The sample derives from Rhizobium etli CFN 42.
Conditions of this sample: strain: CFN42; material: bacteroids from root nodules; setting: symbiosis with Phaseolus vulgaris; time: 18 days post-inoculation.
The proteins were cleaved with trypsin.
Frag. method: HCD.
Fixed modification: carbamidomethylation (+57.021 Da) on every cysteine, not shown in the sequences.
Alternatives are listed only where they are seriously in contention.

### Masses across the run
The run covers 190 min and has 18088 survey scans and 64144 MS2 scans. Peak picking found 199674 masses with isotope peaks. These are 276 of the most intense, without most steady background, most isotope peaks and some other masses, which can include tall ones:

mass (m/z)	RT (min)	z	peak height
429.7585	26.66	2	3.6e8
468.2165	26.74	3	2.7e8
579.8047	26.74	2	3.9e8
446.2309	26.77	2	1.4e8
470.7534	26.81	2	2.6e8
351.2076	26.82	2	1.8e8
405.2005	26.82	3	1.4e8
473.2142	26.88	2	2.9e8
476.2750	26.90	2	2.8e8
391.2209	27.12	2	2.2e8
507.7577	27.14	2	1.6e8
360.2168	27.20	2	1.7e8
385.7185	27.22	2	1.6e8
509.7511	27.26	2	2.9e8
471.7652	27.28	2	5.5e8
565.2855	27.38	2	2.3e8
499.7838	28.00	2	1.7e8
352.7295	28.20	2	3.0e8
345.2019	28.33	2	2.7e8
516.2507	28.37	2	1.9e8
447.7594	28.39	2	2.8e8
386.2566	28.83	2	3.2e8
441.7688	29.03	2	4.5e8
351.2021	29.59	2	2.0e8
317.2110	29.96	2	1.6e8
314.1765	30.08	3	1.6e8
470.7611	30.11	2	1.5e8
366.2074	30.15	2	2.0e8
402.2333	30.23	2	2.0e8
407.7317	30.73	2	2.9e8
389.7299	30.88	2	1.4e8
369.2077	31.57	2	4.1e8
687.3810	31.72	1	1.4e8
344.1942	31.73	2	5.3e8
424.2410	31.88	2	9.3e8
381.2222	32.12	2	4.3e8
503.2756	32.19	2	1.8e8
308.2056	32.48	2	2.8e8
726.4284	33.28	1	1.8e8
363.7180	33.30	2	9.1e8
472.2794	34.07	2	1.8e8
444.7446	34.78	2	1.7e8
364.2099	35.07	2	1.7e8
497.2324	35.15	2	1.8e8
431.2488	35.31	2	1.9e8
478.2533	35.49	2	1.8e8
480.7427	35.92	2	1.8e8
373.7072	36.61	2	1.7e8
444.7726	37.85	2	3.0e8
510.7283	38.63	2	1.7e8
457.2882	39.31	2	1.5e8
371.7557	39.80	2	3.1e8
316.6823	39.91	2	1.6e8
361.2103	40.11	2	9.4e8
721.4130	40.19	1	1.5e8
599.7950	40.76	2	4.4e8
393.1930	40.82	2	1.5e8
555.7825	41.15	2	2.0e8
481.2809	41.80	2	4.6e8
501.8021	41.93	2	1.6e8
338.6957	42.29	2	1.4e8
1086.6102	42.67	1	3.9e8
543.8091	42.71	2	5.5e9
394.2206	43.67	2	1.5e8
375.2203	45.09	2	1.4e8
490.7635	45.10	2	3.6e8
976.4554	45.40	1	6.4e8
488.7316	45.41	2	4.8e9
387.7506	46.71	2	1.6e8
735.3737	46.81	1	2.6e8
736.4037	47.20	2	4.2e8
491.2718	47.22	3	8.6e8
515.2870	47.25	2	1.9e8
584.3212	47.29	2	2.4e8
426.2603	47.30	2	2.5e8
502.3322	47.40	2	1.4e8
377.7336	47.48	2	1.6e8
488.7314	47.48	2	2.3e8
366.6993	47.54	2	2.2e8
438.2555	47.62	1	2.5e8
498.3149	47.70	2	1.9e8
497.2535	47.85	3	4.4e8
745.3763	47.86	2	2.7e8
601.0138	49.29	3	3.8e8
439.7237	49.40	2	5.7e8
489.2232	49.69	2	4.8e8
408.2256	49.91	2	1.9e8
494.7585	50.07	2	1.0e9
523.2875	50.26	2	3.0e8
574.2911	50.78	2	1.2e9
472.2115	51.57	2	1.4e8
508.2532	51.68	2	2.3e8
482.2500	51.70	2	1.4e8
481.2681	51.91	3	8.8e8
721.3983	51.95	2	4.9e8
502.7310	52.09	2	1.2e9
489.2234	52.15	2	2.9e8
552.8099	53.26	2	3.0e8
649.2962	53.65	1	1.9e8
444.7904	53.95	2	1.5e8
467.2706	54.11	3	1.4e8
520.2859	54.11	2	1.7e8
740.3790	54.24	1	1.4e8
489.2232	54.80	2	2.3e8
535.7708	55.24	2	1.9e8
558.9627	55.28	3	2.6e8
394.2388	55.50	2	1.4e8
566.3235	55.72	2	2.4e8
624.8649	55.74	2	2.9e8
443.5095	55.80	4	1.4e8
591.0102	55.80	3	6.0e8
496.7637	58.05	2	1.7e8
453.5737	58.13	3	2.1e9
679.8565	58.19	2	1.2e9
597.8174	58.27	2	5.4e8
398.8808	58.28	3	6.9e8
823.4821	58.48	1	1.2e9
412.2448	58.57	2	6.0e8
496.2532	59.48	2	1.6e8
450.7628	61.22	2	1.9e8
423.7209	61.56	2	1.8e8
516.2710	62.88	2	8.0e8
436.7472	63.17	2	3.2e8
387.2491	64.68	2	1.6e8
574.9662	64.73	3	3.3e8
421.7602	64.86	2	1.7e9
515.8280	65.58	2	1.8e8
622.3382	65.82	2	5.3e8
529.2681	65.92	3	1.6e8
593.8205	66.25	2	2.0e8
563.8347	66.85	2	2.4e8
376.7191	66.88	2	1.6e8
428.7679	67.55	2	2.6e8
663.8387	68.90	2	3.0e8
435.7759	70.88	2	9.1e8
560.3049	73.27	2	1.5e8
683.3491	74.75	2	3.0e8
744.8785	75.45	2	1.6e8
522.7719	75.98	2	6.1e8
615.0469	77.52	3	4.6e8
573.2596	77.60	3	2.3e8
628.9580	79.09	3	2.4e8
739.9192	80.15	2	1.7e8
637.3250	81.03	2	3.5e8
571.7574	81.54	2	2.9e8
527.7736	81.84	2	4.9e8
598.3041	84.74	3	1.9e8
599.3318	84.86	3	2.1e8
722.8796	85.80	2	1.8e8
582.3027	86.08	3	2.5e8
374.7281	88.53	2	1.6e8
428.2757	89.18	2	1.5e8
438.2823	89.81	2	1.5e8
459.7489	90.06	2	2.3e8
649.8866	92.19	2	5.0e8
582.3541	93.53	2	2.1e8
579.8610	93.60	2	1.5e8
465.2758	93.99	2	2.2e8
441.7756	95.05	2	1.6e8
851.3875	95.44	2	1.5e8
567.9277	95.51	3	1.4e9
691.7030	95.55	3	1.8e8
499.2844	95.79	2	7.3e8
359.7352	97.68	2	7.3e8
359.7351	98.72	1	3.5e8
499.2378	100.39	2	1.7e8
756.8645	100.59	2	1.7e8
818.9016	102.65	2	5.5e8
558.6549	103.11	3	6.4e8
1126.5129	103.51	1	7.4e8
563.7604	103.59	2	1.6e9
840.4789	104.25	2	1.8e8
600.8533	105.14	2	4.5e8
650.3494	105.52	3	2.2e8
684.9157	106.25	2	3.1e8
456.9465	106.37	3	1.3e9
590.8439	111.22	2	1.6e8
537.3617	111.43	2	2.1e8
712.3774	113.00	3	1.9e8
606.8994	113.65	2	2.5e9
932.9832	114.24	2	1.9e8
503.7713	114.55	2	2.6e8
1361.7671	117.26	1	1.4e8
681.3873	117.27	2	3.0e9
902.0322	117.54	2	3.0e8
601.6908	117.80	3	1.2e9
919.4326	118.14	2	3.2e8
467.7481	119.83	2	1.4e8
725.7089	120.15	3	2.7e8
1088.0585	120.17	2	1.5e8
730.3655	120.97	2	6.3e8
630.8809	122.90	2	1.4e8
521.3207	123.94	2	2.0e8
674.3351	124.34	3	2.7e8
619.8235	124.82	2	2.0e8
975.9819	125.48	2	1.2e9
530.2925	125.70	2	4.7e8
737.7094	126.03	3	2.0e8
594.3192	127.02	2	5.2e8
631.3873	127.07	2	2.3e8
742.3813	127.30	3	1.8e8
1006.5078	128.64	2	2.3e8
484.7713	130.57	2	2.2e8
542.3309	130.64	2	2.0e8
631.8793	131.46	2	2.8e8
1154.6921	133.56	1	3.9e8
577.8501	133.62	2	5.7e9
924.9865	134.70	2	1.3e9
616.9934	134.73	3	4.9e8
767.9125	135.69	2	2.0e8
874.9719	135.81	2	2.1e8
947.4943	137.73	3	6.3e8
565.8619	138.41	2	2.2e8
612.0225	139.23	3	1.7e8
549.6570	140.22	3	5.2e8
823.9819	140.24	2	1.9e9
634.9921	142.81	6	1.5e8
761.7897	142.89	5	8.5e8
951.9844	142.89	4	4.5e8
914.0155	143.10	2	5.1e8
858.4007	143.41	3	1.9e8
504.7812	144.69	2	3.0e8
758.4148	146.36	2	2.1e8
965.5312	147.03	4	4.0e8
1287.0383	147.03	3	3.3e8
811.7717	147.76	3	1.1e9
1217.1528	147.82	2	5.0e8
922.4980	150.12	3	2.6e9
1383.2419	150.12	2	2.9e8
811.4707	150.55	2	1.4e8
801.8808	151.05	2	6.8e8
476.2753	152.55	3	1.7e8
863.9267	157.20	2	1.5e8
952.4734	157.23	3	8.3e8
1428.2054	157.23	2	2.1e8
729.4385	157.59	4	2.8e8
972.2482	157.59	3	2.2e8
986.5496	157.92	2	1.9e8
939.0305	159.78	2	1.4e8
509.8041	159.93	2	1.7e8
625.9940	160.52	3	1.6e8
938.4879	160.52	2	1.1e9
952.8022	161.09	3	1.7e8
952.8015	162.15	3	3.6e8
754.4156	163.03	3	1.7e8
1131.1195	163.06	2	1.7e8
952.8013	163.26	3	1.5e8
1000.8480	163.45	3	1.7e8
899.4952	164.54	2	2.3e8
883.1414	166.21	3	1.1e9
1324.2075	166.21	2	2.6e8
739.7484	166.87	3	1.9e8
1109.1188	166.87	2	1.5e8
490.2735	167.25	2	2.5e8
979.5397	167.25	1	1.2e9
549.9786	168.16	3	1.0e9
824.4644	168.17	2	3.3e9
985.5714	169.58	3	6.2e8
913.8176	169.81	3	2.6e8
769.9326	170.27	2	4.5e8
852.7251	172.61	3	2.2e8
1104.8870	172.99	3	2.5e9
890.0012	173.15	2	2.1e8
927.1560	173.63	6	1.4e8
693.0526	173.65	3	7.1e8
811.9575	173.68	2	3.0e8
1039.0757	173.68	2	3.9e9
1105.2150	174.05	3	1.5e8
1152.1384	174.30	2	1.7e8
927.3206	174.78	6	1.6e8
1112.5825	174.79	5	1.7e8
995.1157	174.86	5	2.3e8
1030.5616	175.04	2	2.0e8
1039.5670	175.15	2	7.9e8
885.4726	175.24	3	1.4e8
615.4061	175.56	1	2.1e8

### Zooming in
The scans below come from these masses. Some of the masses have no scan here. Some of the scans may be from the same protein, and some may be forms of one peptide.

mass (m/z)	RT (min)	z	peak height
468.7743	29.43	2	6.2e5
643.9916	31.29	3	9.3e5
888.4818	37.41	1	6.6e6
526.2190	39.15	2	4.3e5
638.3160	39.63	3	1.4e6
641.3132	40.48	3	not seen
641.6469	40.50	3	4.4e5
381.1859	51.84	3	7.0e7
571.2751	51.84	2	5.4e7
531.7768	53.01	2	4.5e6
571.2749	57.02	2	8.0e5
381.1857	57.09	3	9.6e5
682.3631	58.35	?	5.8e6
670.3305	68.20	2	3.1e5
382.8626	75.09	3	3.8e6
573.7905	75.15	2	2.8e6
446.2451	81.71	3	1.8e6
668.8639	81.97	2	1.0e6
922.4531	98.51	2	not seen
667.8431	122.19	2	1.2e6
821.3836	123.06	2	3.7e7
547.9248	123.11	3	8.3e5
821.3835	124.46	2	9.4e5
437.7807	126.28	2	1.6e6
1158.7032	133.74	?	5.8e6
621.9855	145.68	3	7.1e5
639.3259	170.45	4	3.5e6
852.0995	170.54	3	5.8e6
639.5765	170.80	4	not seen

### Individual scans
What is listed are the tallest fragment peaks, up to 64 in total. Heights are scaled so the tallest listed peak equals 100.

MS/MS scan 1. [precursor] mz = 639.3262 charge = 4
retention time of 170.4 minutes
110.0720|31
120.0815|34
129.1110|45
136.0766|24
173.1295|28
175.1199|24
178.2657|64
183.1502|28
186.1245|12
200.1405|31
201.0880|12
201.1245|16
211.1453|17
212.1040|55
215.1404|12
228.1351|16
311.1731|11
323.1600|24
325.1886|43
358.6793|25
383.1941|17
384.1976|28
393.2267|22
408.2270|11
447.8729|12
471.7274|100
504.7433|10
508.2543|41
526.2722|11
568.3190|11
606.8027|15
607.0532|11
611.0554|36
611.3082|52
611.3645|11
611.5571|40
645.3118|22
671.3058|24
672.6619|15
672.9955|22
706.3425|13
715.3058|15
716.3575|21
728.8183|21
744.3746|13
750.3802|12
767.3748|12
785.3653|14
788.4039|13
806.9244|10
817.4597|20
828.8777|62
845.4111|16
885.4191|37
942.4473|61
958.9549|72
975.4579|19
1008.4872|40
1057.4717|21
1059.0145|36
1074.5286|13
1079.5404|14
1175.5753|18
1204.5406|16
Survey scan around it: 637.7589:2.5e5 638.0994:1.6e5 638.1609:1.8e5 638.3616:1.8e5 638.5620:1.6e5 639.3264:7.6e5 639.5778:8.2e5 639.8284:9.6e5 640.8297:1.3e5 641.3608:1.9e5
Candidate peptides:
1. LPNLTVFISLDHFDPEAHDAFR	99%
Source protein: Biosynthetic heme protein (RHE_PD00342, Q8KKS2)
Identified fragments:
* 110.0720 = immonium H
* 120.0815 = immonium F
* 173.1295 = TV-CO internal
* 175.1199 = y1+
* 183.1502 = a2+
* 200.1405 = NL-CO internal
* 201.0880 = EA internal
* 201.1245 = TV internal
* 211.1453 = b2+
* 212.1040 = PN internal
* 215.1404 = LT internal
* 228.1351 = NL internal
* 323.1600 = y5++
* 325.1886 = b3+
* 358.6793 = y6++
* 393.2267 = y3+
* 447.8729 = y11+++
* 471.7274 = y8++
* 508.2543 = y4+
* 611.0554 = y21++++
* 611.3082 = y21++++ isotope
* 611.5571 = y21++++ 2nd isotope
* 645.3118 = y5+
* 671.3058 = y11++
* 672.6619 = y17+++
* 672.9955 = y17+++ isotope
* 706.3425 = y18+++
* 716.3575 = y6+
* 728.8183 = y12++
* 785.3653 = y13++
* 806.9244 = b14++
* 828.8777 = y14++
* 885.4191 = y15++
* 942.4473 = y8+
* 958.9549 = y16++
* 1008.4872 = y17++
* 1057.4717 = y9+
* 1059.0145 = y18++
* 1204.5406 = y10+

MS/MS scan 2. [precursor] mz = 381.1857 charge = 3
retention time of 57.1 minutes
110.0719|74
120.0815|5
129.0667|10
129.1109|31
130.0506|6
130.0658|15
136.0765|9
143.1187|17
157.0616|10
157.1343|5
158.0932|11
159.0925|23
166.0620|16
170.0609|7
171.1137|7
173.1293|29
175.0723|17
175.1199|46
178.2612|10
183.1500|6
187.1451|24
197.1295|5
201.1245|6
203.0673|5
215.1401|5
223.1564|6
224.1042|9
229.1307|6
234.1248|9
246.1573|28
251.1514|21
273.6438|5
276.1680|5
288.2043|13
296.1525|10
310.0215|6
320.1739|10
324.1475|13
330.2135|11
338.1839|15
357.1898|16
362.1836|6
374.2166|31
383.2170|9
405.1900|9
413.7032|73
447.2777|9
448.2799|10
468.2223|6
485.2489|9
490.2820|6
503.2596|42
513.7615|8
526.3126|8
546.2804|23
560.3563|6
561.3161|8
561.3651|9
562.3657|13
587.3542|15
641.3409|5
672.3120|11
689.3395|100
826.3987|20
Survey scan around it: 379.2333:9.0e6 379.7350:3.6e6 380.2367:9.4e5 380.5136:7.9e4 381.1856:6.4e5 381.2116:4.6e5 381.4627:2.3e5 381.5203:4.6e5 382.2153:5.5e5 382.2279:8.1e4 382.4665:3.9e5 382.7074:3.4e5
Candidate peptides:
1. DSIHWEQAR	99%
Source protein: DUF2934 family protein (GGE46_004868, A0A7W7EGY0)
Identified fragments:
* 110.0719 = immonium H
* 158.0932 = y1-NH3+
* 159.0925 = immonium W
* 173.1293 = SI-CO internal
* 175.0723 = a2+
* 175.1199 = y1+
* 201.1245 = SI internal
* 203.0673 = b2+
* 223.1564 = IH-CO internal
* 229.1307 = y2-NH3+
* 246.1573 = y2+
* 251.1514 = IH internal
* 296.1525 = HW-CO internal
* 320.1739 = SIH-H2O internal
* 324.1475 = HW internal
* 338.1839 = SIH internal
* 357.1898 = y3-NH3+
* 374.2166 = y3+
* 405.1900 = y6-NH3++
* 413.7032 = y6++
* 485.2489 = y4-H2O+
* 503.2596 = y4+
* 513.7615 = y8++
* 672.3120 = y5-NH3+
* 689.3395 = y5+
* 826.3987 = y6+

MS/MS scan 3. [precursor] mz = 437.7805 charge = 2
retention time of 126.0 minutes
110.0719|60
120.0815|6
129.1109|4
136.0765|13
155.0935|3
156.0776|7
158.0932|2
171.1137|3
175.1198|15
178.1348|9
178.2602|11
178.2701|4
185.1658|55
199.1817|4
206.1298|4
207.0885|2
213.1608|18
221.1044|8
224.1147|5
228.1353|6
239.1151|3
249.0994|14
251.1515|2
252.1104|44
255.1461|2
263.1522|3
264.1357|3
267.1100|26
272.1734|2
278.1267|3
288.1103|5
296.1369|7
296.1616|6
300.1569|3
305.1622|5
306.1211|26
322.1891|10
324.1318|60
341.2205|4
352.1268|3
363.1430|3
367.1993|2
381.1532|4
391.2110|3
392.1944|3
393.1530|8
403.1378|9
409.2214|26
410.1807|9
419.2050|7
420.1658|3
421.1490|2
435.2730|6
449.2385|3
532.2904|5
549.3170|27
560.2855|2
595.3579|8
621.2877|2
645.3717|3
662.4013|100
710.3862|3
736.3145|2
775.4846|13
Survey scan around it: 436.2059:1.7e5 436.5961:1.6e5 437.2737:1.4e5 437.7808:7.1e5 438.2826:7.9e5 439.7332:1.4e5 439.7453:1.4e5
Candidate peptides:
1. VIINLFR	99%
Source protein: Ureidoglycolate lyase (allA, Q2K5I1)
Identified fragments:
* 120.0815 = immonium F
* 158.0932 = y1-NH3+
* 175.1198 = y1+
* 185.1658 = a2+
* 213.1608 = b2+
* 305.1622 = y2-NH3+
* 322.1891 = y2+
* 341.2205 = IIN internal
* 435.2730 = y3+
* 532.2904 = y4-NH3+
* 549.3170 = y4+
* 645.3717 = y5-NH3+
* 662.4013 = y5+
* 775.4846 = y6+

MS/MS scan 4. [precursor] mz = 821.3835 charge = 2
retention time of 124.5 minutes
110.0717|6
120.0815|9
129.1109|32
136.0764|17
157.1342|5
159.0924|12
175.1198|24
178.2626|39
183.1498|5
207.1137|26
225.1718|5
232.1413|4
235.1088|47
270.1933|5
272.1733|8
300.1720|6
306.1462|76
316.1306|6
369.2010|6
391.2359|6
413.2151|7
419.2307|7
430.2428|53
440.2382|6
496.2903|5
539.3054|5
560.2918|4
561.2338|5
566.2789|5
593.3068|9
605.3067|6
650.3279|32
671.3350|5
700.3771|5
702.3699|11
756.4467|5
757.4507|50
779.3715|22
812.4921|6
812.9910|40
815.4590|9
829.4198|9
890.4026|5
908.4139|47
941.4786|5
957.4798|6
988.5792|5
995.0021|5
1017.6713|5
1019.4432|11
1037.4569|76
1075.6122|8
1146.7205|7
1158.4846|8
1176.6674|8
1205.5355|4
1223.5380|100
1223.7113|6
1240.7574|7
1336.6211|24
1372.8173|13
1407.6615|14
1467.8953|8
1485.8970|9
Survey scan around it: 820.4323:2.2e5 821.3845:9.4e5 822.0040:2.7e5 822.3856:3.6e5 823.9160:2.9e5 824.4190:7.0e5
Candidate peptides:
1. AYALWEEEGYPTGR	99%
Source protein: DUF2934 family protein (GGE46_004868, A0A7W7EGY0)
Identified fragments:
* 136.0764 = immonium Y
* 159.0924 = immonium W
* 175.1198 = y1+
* 207.1137 = a2+
* 232.1413 = y2+
* 235.1088 = b2+
* 300.1720 = LW internal
* 306.1462 = b3+
* 316.1306 = WE internal
* 391.2359 = a4+
* 413.2151 = y4-NH3+
* 419.2307 = b4+
* 430.2428 = y4+
* 593.3068 = y5+
* 605.3067 = b5+
* 650.3279 = y6+
* 779.3715 = y7+
* 890.4026 = y8-H2O+
* 908.4139 = y8+
* 1019.4432 = y9-H2O+
* 1037.4569 = y9+
* 1205.5355 = y10-H2O+
* 1223.5380 = y10+
* 1336.6211 = y11+
* 1407.6615 = y12+

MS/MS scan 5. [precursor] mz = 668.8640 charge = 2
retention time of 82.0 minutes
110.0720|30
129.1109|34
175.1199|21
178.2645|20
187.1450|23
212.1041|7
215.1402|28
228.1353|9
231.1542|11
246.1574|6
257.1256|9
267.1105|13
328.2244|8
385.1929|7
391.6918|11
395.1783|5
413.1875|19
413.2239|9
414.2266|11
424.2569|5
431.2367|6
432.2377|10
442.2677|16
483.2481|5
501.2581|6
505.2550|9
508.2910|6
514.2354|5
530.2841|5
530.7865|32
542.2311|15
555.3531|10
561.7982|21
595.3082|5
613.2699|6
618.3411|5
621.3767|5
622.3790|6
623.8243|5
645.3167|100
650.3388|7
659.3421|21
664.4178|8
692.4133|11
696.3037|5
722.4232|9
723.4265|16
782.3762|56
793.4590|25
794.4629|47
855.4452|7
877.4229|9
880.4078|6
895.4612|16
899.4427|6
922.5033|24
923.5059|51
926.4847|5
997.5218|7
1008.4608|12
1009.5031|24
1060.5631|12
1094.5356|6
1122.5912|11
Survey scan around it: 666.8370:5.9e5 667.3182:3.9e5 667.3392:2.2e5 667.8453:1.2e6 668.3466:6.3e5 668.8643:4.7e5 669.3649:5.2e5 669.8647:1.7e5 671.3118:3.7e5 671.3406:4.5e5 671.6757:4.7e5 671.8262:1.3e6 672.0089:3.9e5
Candidate peptides:
1. TLLNIHPMGNAR	99%
Source protein: Biosynthetic heme protein (RHE_PD00342, Q8KKS2)
Identified fragments:
* 110.0720 = immonium H
* 175.1199 = y1+
* 187.1450 = a2+
* 215.1402 = b2+
* 228.1353 = LN internal
* 246.1574 = y2+
* 328.2244 = b3+
* 391.6918 = y7++
* 424.2569 = b4-H2O+
* 442.2677 = b4+
* 505.2550 = y9++
* 555.3531 = b5+
* 561.7982 = y10++
* 618.3411 = y11++
* 645.3167 = y6+
* 664.4178 = a6+
* 692.4133 = b6+
* 782.3762 = y7+
* 895.4612 = y8+
* 1009.5031 = y9+
* 1122.5912 = y10+

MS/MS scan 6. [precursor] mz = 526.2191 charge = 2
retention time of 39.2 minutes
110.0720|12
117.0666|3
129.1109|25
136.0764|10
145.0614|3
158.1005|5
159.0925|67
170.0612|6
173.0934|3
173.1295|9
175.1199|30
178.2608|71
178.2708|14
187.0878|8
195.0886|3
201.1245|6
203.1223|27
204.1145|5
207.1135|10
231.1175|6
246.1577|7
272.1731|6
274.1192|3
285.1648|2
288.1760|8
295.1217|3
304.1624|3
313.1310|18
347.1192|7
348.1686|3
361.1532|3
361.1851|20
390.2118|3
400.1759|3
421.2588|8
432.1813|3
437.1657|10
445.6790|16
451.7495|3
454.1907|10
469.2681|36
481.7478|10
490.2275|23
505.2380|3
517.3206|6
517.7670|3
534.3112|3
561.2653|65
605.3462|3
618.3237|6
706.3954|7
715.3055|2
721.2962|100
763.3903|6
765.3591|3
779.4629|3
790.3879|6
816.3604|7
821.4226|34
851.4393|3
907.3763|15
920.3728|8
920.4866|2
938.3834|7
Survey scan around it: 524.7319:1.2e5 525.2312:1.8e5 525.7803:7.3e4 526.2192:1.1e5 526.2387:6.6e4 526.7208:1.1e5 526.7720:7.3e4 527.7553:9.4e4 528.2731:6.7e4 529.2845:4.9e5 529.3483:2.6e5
Candidate peptides:
1. GSWCAEGER	99%
Source protein: Oxidoreductase protein (RHE_PB00117, Q2K243)
Identified fragments:
* 117.0666 = a2+
* 145.0614 = b2+
* 159.0925 = immonium W
* 175.1199 = y1+
* 274.1192 = SW internal
* 304.1624 = y2+
* 313.1310 = b3-H2O+
* 347.1192 = WC internal
* 361.1532 = y6++
* 361.1851 = y3+
* 445.6790 = y7-NH3++
* 454.1907 = y7++
* 490.2275 = y4+
* 561.2653 = y5+
* 721.2962 = y6+
* 907.3763 = y7+

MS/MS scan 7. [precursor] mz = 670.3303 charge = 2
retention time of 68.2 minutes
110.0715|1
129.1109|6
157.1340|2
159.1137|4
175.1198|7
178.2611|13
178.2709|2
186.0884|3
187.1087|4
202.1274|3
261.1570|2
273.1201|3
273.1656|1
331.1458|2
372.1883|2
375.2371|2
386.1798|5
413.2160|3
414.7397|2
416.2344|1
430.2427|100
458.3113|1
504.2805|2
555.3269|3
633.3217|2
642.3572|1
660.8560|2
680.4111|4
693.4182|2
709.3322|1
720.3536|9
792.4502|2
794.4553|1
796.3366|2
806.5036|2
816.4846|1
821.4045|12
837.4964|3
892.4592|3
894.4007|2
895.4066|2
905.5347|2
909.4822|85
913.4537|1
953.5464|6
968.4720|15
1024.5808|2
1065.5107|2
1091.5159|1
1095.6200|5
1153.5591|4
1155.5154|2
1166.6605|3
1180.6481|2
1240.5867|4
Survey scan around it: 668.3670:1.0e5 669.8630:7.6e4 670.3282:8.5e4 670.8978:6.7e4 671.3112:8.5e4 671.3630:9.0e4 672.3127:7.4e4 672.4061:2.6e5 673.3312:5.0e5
Candidate peptides:
1. VSGQFTSEESLR	99%
Source protein: Probable efflux transporter protein, acriflavin resistance protein family (RHE_PF00284, Q2JZ12)
Identified fragments:
* 159.1137 = a2+
* 175.1198 = y1+
* 187.1087 = b2+
* 372.1883 = b4+
* 375.2371 = y3+
* 504.2805 = y4+
* 633.3217 = y5+
* 720.3536 = y6+
* 821.4045 = y7+
* 968.4720 = y8+
* 1153.5591 = y10+
* 1240.5867 = y11+

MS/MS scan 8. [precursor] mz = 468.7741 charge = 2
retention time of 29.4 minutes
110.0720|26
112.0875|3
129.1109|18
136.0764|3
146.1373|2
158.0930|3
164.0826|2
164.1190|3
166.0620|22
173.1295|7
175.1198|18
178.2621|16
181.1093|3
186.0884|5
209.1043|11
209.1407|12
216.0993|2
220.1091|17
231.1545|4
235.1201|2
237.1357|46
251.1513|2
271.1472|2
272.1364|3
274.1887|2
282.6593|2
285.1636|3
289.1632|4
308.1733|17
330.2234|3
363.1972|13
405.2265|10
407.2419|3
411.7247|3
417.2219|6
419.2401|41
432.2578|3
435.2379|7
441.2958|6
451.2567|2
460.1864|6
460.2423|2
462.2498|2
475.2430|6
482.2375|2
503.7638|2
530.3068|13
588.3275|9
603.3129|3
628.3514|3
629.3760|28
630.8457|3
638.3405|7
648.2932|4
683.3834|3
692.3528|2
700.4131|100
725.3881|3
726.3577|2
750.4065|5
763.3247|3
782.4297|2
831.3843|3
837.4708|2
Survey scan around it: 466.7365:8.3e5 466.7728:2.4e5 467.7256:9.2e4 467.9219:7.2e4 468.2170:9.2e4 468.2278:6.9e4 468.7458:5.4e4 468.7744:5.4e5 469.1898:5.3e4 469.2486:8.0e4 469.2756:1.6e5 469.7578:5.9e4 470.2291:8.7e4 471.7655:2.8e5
Candidate peptides:
1. VHAVIQNR	99%
Source protein: Oxidoreductase protein (RHE_PB00117, Q2K243)
Identified fragments:
* 110.0720 = immonium H
* 112.0875 = immonium R-NH3
* 158.0930 = y1-NH3+
* 175.1198 = y1+
* 181.1093 = HA-CO internal
* 209.1043 = HA internal
* 209.1407 = a2+
* 237.1357 = b2+
* 272.1364 = y2-NH3+
* 289.1632 = y2+
* 308.1733 = b3+
* 407.2419 = b4+
* 417.2219 = y3+
* 419.2401 = y7++
* 530.3068 = y4+
* 629.3760 = y5+
* 683.3834 = y6-NH3+
* 700.4131 = y6+
* 837.4708 = y7+

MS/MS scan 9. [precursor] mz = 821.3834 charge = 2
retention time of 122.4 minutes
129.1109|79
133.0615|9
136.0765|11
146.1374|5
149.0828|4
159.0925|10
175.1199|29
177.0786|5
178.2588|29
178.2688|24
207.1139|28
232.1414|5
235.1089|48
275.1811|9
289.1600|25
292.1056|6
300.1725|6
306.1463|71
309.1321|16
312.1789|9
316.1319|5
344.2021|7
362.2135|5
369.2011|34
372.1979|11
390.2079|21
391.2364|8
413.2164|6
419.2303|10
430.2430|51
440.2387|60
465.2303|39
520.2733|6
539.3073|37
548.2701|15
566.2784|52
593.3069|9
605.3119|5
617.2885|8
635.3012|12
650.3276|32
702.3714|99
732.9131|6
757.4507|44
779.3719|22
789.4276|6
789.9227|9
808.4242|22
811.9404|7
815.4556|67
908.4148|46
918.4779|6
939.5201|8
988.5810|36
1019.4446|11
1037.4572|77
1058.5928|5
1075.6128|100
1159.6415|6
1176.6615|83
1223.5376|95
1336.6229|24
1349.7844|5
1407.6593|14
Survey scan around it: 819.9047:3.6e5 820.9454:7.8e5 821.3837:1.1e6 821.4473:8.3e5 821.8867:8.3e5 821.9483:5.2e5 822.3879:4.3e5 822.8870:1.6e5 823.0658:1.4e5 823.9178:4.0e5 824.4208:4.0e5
Same precursor as scan 4, but 2 min earlier. Shared peaks include scan 4's y5+, y6+, y7+, y8+, y9+, y10+, y11+ and y12+.
Candidate peptides:
1. AYALWEEEGYPTGR	99%
Source protein: DUF2934 family protein (GGE46_004868, A0A7W7EGY0)
Identified fragments:
* 136.0765 = immonium Y
* 159.0925 = immonium W
* 175.1199 = y1+
* 207.1139 = a2+
* 232.1414 = y2+
* 235.1089 = b2+
* 306.1463 = b3+
* 391.2364 = a4+
* 413.2164 = y4-NH3+
* 419.2303 = b4+
* 430.2430 = y4+
* 593.3069 = y5+
* 605.3119 = b5+
* 650.3276 = y6+
* 779.3719 = y7+
* 908.4148 = y8+
* 1019.4446 = y9-H2O+
* 1037.4572 = y9+
* 1223.5376 = y10+
* 1336.6229 = y11+
* 1407.6593 = y12+

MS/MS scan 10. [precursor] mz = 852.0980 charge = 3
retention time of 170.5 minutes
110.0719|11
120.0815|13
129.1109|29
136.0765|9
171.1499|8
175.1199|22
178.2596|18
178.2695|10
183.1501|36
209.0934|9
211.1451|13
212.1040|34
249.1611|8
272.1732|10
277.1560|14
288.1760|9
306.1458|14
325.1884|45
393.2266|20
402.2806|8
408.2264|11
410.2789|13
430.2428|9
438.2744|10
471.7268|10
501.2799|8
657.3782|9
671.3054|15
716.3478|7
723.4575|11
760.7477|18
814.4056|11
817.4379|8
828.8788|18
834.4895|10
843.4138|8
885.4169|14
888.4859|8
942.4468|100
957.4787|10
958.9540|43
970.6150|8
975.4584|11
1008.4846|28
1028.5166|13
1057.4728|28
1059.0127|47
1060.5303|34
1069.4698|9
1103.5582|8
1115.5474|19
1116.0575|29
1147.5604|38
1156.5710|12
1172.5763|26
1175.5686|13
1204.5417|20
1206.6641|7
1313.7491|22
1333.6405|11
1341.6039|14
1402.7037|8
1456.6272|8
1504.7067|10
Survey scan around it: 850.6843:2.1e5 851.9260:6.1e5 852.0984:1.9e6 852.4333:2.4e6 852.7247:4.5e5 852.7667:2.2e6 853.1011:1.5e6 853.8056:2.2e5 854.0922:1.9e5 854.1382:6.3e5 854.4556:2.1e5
Same neutral mass as scan 1, at another charge and at about the same time. Shared peaks include that scan's y9+, y10+, y11++, y14++, y15++, y16++, y17++ and y18++.
Candidate peptides:
1. LPNLTVFISLDHFDPEAHDAFR	99%
Source protein: Biosynthetic heme protein (RHE_PD00342, Q8KKS2)
Identified fragments:
* 110.0719 = immonium H
* 120.0815 = immonium F
* 175.1199 = y1+
* 183.1501 = a2+
* 211.1451 = b2+
* 212.1040 = PN internal
* 325.1884 = b3+
* 393.2266 = y3+
* 410.2789 = a4+
* 438.2744 = b4+
* 471.7268 = y8++
* 671.3054 = y11++
* 716.3478 = y6+
* 814.4056 = y21+++
* 828.8788 = y14++
* 885.4169 = y15++
* 942.4468 = y8+
* 958.9540 = y16++
* 1008.4846 = y17++
* 1057.4728 = y9+
* 1059.0127 = y18++
* 1115.5474 = y19++
* 1116.0575 = y19++ isotope
* 1172.5763 = y20++
* 1204.5417 = y10+
* 1341.6039 = y11+
* 1456.6272 = y12+

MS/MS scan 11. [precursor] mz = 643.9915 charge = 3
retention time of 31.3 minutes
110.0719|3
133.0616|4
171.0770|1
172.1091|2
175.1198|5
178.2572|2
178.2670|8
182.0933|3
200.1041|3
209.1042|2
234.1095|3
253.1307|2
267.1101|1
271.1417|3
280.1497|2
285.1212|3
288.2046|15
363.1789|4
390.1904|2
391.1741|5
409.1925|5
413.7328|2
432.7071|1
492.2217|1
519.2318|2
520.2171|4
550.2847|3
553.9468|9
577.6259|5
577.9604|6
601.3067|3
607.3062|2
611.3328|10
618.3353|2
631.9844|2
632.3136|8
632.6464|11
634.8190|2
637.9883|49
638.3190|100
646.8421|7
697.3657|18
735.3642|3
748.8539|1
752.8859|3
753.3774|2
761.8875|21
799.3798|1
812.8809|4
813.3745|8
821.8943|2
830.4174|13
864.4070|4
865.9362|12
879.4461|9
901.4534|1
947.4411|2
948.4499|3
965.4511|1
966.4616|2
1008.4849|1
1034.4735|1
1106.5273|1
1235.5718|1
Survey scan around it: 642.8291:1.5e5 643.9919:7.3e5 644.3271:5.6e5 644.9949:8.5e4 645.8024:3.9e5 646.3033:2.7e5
Candidate peptides:
1. QAAHETGPAVHREEEIR	99%
Source protein: DUF2934 family protein (RHE_PB00004, Q2K1T2)
Identified fragments:
* 110.0719 = immonium H
* 172.1091 = a2+
* 175.1198 = y1+
* 182.0933 = b2-H2O+
* 200.1041 = b2+
* 209.1042 = AH internal
* 253.1307 = b3-H2O+
* 267.1101 = HE internal
* 271.1417 = b3+
* 288.2046 = y2+
* 390.1904 = b4-H2O+
* 391.1741 = b4-NH3+
* 519.2318 = b5-H2O+
* 520.2171 = b5-NH3+
* 553.9468 = y14+++
* 577.6259 = y15+++
* 577.9604 = y15+++ isotope
* 601.3067 = y16+++
* 618.3353 = y10++
* 637.9883 = precursor-H2O+++
* 638.3190 = precursor-NH3+++
* 646.8421 = y11++
* 697.3657 = y12++
* 748.8539 = b14-NH3++
* 752.8859 = y13-H2O++
* 753.3774 = y13-NH3++
* 761.8875 = y13++
* 812.8809 = b15-H2O++
* 813.3745 = b15-NH3++
* 830.4174 = y14++
* 865.9362 = y15++
* 901.4534 = y16++

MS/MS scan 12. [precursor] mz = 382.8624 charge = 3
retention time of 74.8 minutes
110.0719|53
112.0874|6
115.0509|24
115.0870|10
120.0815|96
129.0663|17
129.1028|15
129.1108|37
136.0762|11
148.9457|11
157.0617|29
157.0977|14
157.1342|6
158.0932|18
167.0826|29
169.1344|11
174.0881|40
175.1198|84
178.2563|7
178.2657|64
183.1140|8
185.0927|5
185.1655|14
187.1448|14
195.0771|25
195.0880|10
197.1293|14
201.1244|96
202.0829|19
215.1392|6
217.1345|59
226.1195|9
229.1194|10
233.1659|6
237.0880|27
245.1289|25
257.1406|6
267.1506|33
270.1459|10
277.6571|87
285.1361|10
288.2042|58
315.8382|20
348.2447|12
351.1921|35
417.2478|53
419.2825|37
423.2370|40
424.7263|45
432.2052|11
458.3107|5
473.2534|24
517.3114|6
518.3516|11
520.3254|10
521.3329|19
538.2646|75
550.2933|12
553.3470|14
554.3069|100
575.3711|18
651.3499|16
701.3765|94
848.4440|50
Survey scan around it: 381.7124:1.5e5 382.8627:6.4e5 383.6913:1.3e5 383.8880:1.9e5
Candidate peptides:
1. NSPFFHELR	99%
Source protein: Biosynthetic heme protein (RHE_PD00342, Q8KKS2)
Identified fragments:
* 110.0719 = immonium H
* 112.0874 = immonium R-NH3
* 120.0815 = immonium F
* 157.0977 = SP-CO internal
* 158.0932 = y1-NH3+
* 167.0826 = SP-H2O internal
* 174.0881 = a2+
* 175.1198 = y1+
* 185.0927 = SP internal
* 202.0829 = b2+
* 217.1345 = PF-CO internal
* 245.1289 = PF internal
* 257.1406 = FH-CO internal
* 277.6571 = y4++
* 285.1361 = FH internal
* 288.2042 = y2+
* 315.8382 = y7+++
* 351.1921 = y5++
* 417.2478 = y3+
* 424.7263 = y6++
* 432.2052 = FFH internal
* 473.2534 = y7++
* 554.3069 = y4+
* 701.3765 = y5+
* 848.4440 = y6+

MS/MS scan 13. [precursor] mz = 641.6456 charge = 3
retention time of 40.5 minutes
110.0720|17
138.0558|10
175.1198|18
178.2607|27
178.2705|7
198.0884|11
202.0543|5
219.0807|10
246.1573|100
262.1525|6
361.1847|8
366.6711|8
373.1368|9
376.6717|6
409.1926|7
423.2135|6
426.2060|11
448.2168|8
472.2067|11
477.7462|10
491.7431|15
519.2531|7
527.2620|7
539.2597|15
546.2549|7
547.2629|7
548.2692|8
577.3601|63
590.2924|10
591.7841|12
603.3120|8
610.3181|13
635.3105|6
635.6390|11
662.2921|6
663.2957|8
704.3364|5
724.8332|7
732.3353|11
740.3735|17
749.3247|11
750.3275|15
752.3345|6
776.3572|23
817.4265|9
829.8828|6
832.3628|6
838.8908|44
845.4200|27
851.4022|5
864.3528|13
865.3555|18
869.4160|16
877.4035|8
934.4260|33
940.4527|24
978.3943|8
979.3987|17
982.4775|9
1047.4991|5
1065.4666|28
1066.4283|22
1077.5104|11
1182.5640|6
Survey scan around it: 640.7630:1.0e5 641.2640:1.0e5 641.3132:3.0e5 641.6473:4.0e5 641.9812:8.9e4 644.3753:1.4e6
Candidate peptides:
1. HRDHWIHAEHELDAR picked at isotope +1	99%
Source protein: DUF2934 family protein (RHE_PB00004, Q2K1T2)
Identified fragments:
* 110.0720 = immonium H
* 175.1198 = y1+
* 246.1573 = y2+
* 361.1847 = y3+
* 366.6711 = b5++
* 409.1926 = b3+
* 423.2135 = b6++
* 426.2060 = y7-H2O++
* 491.7431 = b7++
* 527.2620 = b8++
* 539.2597 = y9++
* 546.2549 = b4+
* 547.2629 = b4+ isotope
* 591.7841 = b9++
* 603.3120 = y5+
* 635.3105 = precursor-H2O+++
* 635.6390 = precursor-NH3+++
* 704.3364 = a5+
* 724.8332 = b11++
* 732.3353 = b5+
* 740.3735 = y6+
* 817.4265 = a6+
* 829.8828 = b13-H2O++
* 838.8908 = b13++
* 845.4200 = b6+
* 851.4022 = y7-H2O+
* 869.4160 = y7+
* 940.4527 = y8+
* 982.4775 = b7+
* 1077.5104 = y9+
* 1182.5640 = b9+

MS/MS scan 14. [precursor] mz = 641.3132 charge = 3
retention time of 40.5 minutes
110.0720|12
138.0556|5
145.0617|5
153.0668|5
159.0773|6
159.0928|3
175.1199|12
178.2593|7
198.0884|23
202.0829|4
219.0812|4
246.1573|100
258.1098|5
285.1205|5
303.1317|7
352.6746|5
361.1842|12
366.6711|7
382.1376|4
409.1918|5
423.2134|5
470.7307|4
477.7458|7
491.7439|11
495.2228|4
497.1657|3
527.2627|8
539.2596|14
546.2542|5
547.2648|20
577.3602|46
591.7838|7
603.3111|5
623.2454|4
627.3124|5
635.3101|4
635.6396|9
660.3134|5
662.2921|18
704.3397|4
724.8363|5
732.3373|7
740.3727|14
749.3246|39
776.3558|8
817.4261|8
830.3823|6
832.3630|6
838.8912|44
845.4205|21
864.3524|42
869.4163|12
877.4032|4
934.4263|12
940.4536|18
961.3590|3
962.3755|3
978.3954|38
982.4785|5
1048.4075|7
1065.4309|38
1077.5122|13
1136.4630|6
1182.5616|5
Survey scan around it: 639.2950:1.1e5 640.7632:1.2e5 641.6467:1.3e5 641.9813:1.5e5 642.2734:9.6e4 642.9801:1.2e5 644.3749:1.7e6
Candidate peptides:
1. HRDHWIHAEHELDAR	99%
Source protein: DUF2934 family protein (RHE_PB00004, Q2K1T2)
Identified fragments:
* 110.0720 = immonium H
* 159.0928 = immonium W
* 175.1199 = y1+
* 246.1573 = y2+
* 361.1842 = y3+
* 366.6711 = b5++
* 409.1918 = b3+
* 423.2134 = b6++
* 470.7307 = y8++
* 491.7439 = b7++
* 495.2228 = HELD internal
* 527.2627 = b8++
* 539.2596 = y9++
* 546.2542 = b4+
* 591.7838 = b9++
* 603.3111 = y5+
* 635.3101 = precursor-H2O+++
* 635.6396 = precursor-NH3+++
* 660.3134 = b10++
* 704.3397 = a5+
* 724.8363 = b11++
* 732.3373 = b5+
* 740.3727 = y6+
* 817.4261 = a6+
* 830.3823 = b13-NH3++
* 838.8912 = b13++
* 845.4205 = b6+
* 869.4163 = y7+
* 940.4536 = y8+
* 982.4785 = b7+
* 1077.5122 = y9+
* 1182.5616 = b9+

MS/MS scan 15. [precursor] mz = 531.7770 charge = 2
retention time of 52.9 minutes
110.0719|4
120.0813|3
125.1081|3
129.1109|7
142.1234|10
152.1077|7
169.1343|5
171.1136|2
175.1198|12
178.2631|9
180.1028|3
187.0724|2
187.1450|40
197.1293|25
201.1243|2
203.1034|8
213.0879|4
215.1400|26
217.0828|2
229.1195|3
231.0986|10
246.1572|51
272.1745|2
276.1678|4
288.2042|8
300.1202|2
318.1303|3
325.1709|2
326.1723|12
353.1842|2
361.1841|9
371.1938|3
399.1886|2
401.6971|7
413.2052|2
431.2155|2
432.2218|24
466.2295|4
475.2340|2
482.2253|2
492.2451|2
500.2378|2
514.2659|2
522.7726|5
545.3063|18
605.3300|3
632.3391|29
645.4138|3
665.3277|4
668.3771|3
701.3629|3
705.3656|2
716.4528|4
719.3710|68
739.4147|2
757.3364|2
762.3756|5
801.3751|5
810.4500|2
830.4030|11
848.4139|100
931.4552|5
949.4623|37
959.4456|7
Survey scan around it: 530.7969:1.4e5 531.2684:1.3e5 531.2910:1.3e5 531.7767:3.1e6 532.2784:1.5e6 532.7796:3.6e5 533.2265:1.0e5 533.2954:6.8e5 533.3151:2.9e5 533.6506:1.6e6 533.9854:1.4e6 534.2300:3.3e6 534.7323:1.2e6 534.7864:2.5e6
Candidate peptides:
1. LTESSLADAR	99%
Source protein: DUF2934 family protein (RHE_PB00004, Q2K1T2)
Identified fragments:
* 175.1198 = y1+
* 187.0724 = AD internal
* 187.1450 = a2+
* 197.1293 = b2-H2O+
* 201.1243 = SL internal
* 203.1034 = TE-CO internal
* 213.0879 = TE-H2O internal
* 215.1400 = b2+
* 217.0828 = ES internal
* 231.0986 = TE internal
* 246.1572 = y2+
* 300.1202 = TES-H2O internal
* 318.1303 = TES internal
* 326.1723 = b3-H2O+
* 361.1841 = y3+
* 371.1938 = LADA internal
* 413.2052 = b4-H2O+
* 431.2155 = b4+
* 432.2218 = y4+
* 466.2295 = y9-H2O++
* 475.2340 = y9++
* 500.2378 = b5-H2O+
* 522.7726 = precursor-H2O++
* 545.3063 = y5+
* 632.3391 = y6+
* 701.3629 = y7-H2O+
* 719.3710 = y7+
* 830.4030 = y8-H2O+
* 848.4139 = y8+
* 931.4552 = y9-H2O+
* 949.4623 = y9+

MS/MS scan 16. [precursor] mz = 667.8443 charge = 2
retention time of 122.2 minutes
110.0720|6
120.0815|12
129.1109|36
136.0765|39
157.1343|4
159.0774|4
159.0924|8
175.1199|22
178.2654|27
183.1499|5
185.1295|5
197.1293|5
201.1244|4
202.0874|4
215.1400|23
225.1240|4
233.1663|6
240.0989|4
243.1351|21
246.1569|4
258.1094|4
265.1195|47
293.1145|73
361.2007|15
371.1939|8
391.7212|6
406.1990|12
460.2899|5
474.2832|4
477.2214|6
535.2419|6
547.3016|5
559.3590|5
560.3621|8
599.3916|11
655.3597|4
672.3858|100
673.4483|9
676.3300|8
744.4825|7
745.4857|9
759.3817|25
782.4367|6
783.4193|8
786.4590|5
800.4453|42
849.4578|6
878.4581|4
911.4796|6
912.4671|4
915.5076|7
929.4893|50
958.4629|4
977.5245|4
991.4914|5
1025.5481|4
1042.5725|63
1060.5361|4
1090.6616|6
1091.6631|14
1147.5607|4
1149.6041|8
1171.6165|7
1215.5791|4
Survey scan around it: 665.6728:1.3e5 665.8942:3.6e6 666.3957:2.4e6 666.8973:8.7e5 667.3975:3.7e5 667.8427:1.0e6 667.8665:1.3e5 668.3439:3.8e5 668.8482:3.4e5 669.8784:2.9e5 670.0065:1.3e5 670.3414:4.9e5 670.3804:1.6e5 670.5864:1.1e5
Candidate peptides:
1. YELEQPTIWR	99%
Source protein: Probable efflux transporter protein, acriflavin resistance protein family (RHE_PF00284, Q2JZ12)
Identified fragments:
* 136.0765 = immonium Y
* 159.0924 = immonium W
* 175.1199 = y1+
* 197.1293 = TI-H2O internal
* 215.1400 = TI internal
* 225.1240 = EL-H2O internal
* 240.0989 = EQ-H2O internal
* 243.1351 = EL internal
* 258.1094 = EQ internal
* 265.1195 = a2+
* 293.1145 = b2+
* 361.2007 = y2+
* 371.1939 = LEQ internal
* 391.7212 = y6-H2O++
* 406.1990 = b3+
* 474.2832 = y3+
* 535.2419 = b4+
* 655.3597 = y5-NH3+
* 672.3858 = y5+
* 782.4367 = y6-H2O+
* 783.4193 = y6-NH3+
* 800.4453 = y6+
* 911.4796 = y7-H2O+
* 912.4671 = y7-NH3+
* 929.4893 = y7+
* 1025.5481 = y8-NH3+
* 1042.5725 = y8+
* 1171.6165 = y9+

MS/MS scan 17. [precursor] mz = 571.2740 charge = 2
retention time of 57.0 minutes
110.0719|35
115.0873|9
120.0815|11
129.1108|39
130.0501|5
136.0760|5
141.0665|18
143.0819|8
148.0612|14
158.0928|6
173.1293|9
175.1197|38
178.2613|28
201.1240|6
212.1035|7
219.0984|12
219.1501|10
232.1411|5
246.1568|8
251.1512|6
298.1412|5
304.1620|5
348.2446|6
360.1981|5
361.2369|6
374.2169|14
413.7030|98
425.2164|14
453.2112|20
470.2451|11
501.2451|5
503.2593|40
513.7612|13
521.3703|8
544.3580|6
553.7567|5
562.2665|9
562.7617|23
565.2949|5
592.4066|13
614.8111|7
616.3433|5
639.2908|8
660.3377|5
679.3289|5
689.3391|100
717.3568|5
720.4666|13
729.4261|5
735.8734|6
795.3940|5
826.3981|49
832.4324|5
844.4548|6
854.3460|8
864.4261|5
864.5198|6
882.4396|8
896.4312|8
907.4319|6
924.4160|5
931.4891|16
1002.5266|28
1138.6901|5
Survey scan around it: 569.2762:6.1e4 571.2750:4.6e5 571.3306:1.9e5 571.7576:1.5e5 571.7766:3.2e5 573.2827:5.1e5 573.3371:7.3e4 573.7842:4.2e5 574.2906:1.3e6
Same neutral mass as scan 2, in a different charge state and at about the same time. The peaks in common include scan 2's y1+, y2+, y3+, y4+, y5+, y6+, y6++ and y8++.
Candidate peptides:
1. DSIHWEQAR	99%
Source protein: DUF2934 family protein (GGE46_004868, A0A7W7EGY0)
Identified fragments:
* 110.0719 = immonium H
* 158.0928 = y1-NH3+
* 173.1293 = SI-CO internal
* 175.1197 = y1+
* 201.1240 = SI internal
* 246.1568 = y2+
* 251.1512 = IH internal
* 298.1412 = b3-H2O+
* 374.2169 = y3+
* 413.7030 = y6++
* 425.2164 = a4+
* 453.2112 = b4+
* 470.2451 = y7++
* 503.2593 = y4+
* 513.7612 = y8++
* 562.2665 = precursor-H2O++
* 562.7617 = precursor-NH3++
* 639.2908 = b5+
* 689.3391 = y5+
* 826.3981 = y6+

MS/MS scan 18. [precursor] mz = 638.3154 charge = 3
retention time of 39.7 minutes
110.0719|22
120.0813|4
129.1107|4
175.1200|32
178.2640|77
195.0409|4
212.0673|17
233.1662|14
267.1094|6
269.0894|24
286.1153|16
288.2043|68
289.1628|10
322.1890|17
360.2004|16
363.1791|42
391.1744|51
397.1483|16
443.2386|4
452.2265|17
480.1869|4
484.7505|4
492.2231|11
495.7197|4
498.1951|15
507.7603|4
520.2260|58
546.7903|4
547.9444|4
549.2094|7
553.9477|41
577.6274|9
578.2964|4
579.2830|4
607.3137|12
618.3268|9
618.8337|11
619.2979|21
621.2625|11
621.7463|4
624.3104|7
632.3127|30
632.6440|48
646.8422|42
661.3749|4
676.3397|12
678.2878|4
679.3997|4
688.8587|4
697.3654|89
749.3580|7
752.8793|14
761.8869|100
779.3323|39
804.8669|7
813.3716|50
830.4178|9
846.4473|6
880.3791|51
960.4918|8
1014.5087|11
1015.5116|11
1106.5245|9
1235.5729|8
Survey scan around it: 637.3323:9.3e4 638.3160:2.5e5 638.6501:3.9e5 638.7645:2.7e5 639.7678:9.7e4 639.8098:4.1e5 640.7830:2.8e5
Against scan 11, the neutral mass is about 17.03 Da lighter. Shared peaks include scan 11's y2+, y10++, y11++, y12++, y13++, y14++, y14+++ and y15+++.
Candidate peptides:
1. (pyro)-QAAHETGPAVHREEEIR	99%
Source protein: DUF2934 family protein (RHE_PB00004, Q2K1T2)
Identified fragments:
* 110.0719 = immonium H
* 175.1200 = y1+
* 267.1094 = HE internal
* 288.2043 = y2+
* 363.1791 = a4+
* 391.1744 = b4+
* 484.7505 = y7++
* 553.9477 = y14+++
* 577.6274 = y15+++
* 618.3268 = y10++
* 618.8337 = y10++ isotope
* 621.2625 = b6+
* 632.3127 = precursor-H2O+++
* 632.6440 = precursor-NH3+++
* 646.8422 = y11++
* 678.2878 = b7+
* 688.8587 = y12-NH3++
* 697.3654 = y12++
* 752.8793 = y13-H2O++
* 761.8869 = y13++
* 813.3716 = b15++
* 830.4178 = y14++

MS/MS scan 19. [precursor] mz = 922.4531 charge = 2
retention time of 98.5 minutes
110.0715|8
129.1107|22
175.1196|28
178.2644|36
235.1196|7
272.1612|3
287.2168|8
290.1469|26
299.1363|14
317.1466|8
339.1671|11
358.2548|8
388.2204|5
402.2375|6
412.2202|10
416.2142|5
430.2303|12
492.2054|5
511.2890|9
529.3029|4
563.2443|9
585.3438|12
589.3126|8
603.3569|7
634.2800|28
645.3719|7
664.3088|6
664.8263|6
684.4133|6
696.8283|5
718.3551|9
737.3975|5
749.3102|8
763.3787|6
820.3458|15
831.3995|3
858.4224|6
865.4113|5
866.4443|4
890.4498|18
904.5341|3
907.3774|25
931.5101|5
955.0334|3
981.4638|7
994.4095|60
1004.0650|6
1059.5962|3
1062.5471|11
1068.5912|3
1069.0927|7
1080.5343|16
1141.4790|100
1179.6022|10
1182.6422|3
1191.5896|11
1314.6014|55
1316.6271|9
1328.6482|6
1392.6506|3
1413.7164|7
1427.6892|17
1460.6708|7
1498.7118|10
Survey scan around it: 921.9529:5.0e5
Candidate peptides:
1. VSDQPHVVDEAVSGFTR picked at isotope +1	85%
Source protein: Probable efflux transporter protein, acriflavin resistance protein family (RHE_PF00284, Q2JZ12)
Identified fragments:
* 110.0715 = immonium H
* 175.1196 = y1+
* 664.3088 = b6+
* 737.3975 = y7+
* 763.3787 = b7+
* 866.4443 = y8+
* 981.4638 = y9+
* 1080.5343 = y10+
* 1179.6022 = y11+
* 1413.7164 = y13+

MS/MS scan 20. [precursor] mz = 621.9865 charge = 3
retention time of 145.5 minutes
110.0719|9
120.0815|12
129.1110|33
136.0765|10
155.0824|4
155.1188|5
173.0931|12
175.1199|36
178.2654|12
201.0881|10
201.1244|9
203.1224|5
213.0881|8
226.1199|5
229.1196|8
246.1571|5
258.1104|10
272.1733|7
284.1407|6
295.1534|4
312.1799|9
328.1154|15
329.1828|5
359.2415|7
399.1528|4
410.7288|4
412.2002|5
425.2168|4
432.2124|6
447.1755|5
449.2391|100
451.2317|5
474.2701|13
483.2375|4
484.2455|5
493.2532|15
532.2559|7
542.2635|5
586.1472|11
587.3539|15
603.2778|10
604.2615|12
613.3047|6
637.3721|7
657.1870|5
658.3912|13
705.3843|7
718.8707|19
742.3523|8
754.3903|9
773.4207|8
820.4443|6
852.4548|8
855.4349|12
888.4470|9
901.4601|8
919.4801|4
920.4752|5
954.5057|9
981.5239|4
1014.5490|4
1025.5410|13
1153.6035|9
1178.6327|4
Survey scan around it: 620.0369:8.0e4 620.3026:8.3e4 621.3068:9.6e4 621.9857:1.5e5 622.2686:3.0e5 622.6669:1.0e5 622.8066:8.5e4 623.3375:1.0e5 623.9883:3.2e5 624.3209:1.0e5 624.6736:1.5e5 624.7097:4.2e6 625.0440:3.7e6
Candidate peptides:
1. AEGVAPWQAVIEATEHR	99%
Source protein: Probable efflux transporter protein, acriflavin resistance protein family (RHE_PF00284, Q2JZ12)
Identified fragments:
* 110.0719 = immonium H
* 173.0931 = a2+
* 175.1199 = y1+
* 201.0881 = b2+
* 258.1104 = b3+
* 295.1534 = y2-NH3+
* 312.1799 = y2+
* 412.2002 = PWQ internal
* 483.2375 = APWQ internal
* 613.3047 = y5+
* 718.8707 = y12++
* 742.3523 = y6+
* 754.3903 = y13++
* 855.4349 = y7+
* 888.4470 = y16-NH3++
* 954.5057 = y8+
* 1025.5410 = y9+
* 1153.6035 = y10+

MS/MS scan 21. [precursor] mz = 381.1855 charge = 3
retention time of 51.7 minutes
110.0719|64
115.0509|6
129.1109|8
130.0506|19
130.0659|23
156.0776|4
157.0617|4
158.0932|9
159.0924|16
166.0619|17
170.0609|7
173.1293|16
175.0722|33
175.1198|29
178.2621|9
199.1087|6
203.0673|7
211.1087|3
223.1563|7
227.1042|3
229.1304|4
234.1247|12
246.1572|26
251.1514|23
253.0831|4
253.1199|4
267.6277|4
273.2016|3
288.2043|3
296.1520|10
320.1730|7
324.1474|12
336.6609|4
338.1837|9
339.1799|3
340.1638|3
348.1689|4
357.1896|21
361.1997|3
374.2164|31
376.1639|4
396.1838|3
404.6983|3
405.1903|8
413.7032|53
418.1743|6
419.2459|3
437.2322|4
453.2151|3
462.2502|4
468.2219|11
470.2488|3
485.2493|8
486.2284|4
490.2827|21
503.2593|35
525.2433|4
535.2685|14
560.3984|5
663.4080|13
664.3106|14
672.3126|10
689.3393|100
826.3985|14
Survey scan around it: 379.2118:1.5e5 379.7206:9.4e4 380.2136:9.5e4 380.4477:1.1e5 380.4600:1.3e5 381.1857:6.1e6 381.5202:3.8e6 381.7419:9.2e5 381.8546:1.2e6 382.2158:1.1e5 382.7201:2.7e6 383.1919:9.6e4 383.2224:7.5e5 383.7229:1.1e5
Same precursor as scan 2, but 5 min earlier. Shared peaks include scan 2's b2+, y1+, y2+, y3+, y4+, y5+, y6+ and y6++.
Candidate peptides:
1. DSIHWEQAR	99%
Source protein: DUF2934 family protein (GGE46_004868, A0A7W7EGY0)
Identified fragments:
* 110.0719 = immonium H
* 158.0932 = y1-NH3+
* 159.0924 = immonium W
* 175.0722 = a2+
* 175.1198 = y1+
* 203.0673 = b2+
* 223.1563 = IH-CO internal
* 229.1304 = y2-NH3+
* 246.1572 = y2+
* 251.1514 = IH internal
* 296.1520 = HW-CO internal
* 320.1730 = SIH-H2O internal
* 324.1474 = HW internal
* 336.6609 = y5-NH3++
* 338.1837 = SIH internal
* 357.1896 = y3-NH3+
* 374.2164 = y3+
* 404.6983 = y6-H2O++
* 405.1903 = y6-NH3++
* 413.7032 = y6++
* 437.2322 = IHW internal
* 453.2151 = b4+
* 470.2488 = y7++
* 485.2493 = y4-H2O+
* 486.2284 = y4-NH3+
* 503.2593 = y4+
* 672.3126 = y5-NH3+
* 689.3393 = y5+
* 826.3985 = y6+

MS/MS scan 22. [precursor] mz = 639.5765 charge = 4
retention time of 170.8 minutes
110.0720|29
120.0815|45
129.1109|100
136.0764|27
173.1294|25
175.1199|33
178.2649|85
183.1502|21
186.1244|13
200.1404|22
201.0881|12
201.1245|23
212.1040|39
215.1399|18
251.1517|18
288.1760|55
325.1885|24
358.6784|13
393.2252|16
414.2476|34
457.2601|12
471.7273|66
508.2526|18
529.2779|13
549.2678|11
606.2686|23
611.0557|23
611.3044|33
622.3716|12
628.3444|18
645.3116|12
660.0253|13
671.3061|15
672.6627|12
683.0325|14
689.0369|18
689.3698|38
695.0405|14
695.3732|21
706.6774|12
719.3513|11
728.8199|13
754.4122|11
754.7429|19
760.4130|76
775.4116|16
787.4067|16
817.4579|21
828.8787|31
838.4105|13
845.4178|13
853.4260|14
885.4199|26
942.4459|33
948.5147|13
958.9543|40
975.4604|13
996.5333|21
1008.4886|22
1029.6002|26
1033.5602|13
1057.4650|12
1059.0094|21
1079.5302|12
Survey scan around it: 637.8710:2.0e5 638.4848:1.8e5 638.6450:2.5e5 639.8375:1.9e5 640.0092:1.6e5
Candidate peptides:
1. LPNLTVFISLDHFDPEAHDAFR picked at isotope +1	99%
Source protein: Biosynthetic heme protein (RHE_PD00342, Q8KKS2)
Identified fragments:
* 110.0720 = immonium H
* 120.0815 = immonium F
* 175.1199 = y1+
* 183.1502 = a2+
* 325.1885 = b3+
* 358.6784 = y6++
* 393.2252 = y3+
* 471.7273 = y8++
* 508.2526 = y4+
* 611.0557 = y21++++
* 611.3044 = y21++++ isotope
* 645.3116 = y5+
* 671.3061 = y11++
* 672.6627 = y17+++
* 728.8199 = y12++
* 828.8787 = y14++
* 885.4199 = y15++
* 942.4459 = y8+
* 958.9543 = y16++
* 1008.4886 = y17++
* 1057.4650 = y9+
* 1059.0094 = y18++

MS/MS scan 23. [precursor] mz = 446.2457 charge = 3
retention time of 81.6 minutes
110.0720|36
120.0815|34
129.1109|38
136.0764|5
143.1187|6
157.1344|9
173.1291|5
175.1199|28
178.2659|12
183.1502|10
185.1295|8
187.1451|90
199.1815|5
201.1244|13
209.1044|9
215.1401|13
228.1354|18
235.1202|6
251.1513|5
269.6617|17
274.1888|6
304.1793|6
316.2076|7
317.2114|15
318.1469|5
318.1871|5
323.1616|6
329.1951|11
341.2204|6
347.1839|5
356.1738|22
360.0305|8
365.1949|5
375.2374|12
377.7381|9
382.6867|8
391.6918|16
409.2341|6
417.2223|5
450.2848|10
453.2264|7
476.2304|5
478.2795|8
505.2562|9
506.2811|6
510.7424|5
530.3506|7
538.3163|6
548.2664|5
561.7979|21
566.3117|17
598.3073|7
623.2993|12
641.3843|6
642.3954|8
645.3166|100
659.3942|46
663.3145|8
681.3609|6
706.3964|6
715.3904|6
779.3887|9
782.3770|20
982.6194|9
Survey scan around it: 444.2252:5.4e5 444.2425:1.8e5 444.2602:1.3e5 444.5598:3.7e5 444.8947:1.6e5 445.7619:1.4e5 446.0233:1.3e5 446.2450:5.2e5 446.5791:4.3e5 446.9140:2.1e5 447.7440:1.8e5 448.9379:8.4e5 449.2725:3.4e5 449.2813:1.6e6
Same neutral mass as scan 5, at another charge and at about the same time. Recurring here: that scan's b2+, y1+, y6+, y7+, y7++, y9++ and y10++.
Candidate peptides:
1. TLLNIHPMGNAR	99%
Source protein: Biosynthetic heme protein (RHE_PD00342, Q8KKS2)
Identified fragments:
* 110.0720 = immonium H
* 175.1199 = y1+
* 187.1451 = a2+
* 215.1401 = b2+
* 228.1354 = LN internal
* 235.1202 = HP internal
* 251.1513 = IH internal
* 323.1616 = y6++
* 341.2204 = LLN internal
* 365.1949 = NIH internal
* 391.6918 = y7++
* 417.2223 = y4+
* 478.2795 = LNIH internal
* 505.2562 = y9++
* 548.2664 = y5+
* 561.7979 = y10++
* 645.3166 = y6+
* 782.3770 = y7+

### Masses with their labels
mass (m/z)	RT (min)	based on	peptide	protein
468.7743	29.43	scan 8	VHAVIQNR	Oxidoreductase protein (Q2K243)
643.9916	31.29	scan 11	QAAHETGPAVHREEEIR	DUF2934 family protein (Q2K1T2)
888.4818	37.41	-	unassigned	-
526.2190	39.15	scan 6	GSWCAEGER	Oxidoreductase protein (Q2K243)
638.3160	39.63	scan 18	(pyro)-QAAHETGPAVHREEEIR	DUF2934 family protein (Q2K1T2)
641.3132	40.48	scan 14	HRDHWIHAEHELDAR	DUF2934 family protein (Q2K1T2)
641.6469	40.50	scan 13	HRDHWIHAEHELDAR picked at isotope +1	DUF2934 family protein (Q2K1T2)
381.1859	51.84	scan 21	DSIHWEQAR	DUF2934 family protein (A0A7W7EGY0)
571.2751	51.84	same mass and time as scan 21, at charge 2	DSIHWEQAR	DUF2934 family protein (A0A7W7EGY0)
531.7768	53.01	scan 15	LTESSLADAR	DUF2934 family protein (Q2K1T2)
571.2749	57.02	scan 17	DSIHWEQAR	DUF2934 family protein (A0A7W7EGY0)
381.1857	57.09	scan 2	DSIHWEQAR	DUF2934 family protein (A0A7W7EGY0)
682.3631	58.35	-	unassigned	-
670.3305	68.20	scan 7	VSGQFTSEESLR	Probable efflux transporter protein, acriflavin resistance protein family (Q2JZ12)
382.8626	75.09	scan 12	NSPFFHELR	Biosynthetic heme protein (Q8KKS2)
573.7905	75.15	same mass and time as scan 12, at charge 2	NSPFFHELR	Biosynthetic heme protein (Q8KKS2)
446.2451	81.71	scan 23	TLLNIHPMGNAR	Biosynthetic heme protein (Q8KKS2)
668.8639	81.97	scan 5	TLLNIHPMGNAR	Biosynthetic heme protein (Q8KKS2)
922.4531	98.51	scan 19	VSDQPHVVDEAVSGFTR picked at isotope +1	Probable efflux transporter protein, acriflavin resistance protein family (Q2JZ12)
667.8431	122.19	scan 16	YELEQPTIWR	Probable efflux transporter protein, acriflavin resistance protein family (Q2JZ12)
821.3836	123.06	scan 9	AYALWEEEGYPTGR	DUF2934 family protein (A0A7W7EGY0)
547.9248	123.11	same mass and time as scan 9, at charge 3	AYALWEEEGYPTGR	DUF2934 family protein (A0A7W7EGY0)
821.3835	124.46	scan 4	AYALWEEEGYPTGR	DUF2934 family protein (A0A7W7EGY0)
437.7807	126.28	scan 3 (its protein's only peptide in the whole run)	VIINLFR	allA (rests on one peptide)
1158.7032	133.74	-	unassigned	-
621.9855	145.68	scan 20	AEGVAPWQAVIEATEHR	Probable efflux transporter protein, acriflavin resistance protein family (Q2JZ12)
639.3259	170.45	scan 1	LPNLTVFISLDHFDPEAHDAFR	Biosynthetic heme protein (Q8KKS2)
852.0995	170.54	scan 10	LPNLTVFISLDHFDPEAHDAFR	Biosynthetic heme protein (Q8KKS2)
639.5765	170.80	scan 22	LPNLTVFISLDHFDPEAHDAFR picked at isotope +1	Biosynthetic heme protein (Q8KKS2)

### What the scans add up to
- Scans 1, 5, 10, 12, 22 and 23: 3 peptides of Biosynthetic heme protein (RHE_PD00342, Q8KKS2). These scans cover residues 138-159, 213-224 and 317-325 of its 422 residues.
- Scans 2, 4, 9, 17 and 21: 2 peptides of DUF2934 family protein (GGE46_004868, A0A7W7EGY0). These scans cover residues 13-35 of its 91 residues.
- Scans 6 and 8: 2 peptides of Oxidoreductase protein (RHE_PB00117, Q2K243). These scans cover residues 111-118 and 220-228 of its 332 residues.
- Scans 7, 16, 19 and 20: 4 peptides of Probable efflux transporter protein, acriflavin resistance protein family (RHE_PF00284, Q2JZ12). These scans cover residues 234-245, 323-339, 788-797 and 937-953 of its 1023 residues.
- Scans 11, 13, 14, 15 and 18: 3 peptides of DUF2934 family protein (RHE_PB00004, Q2K1T2). These scans cover residues 19-28, 35-51 and 68-82 of its 128 residues.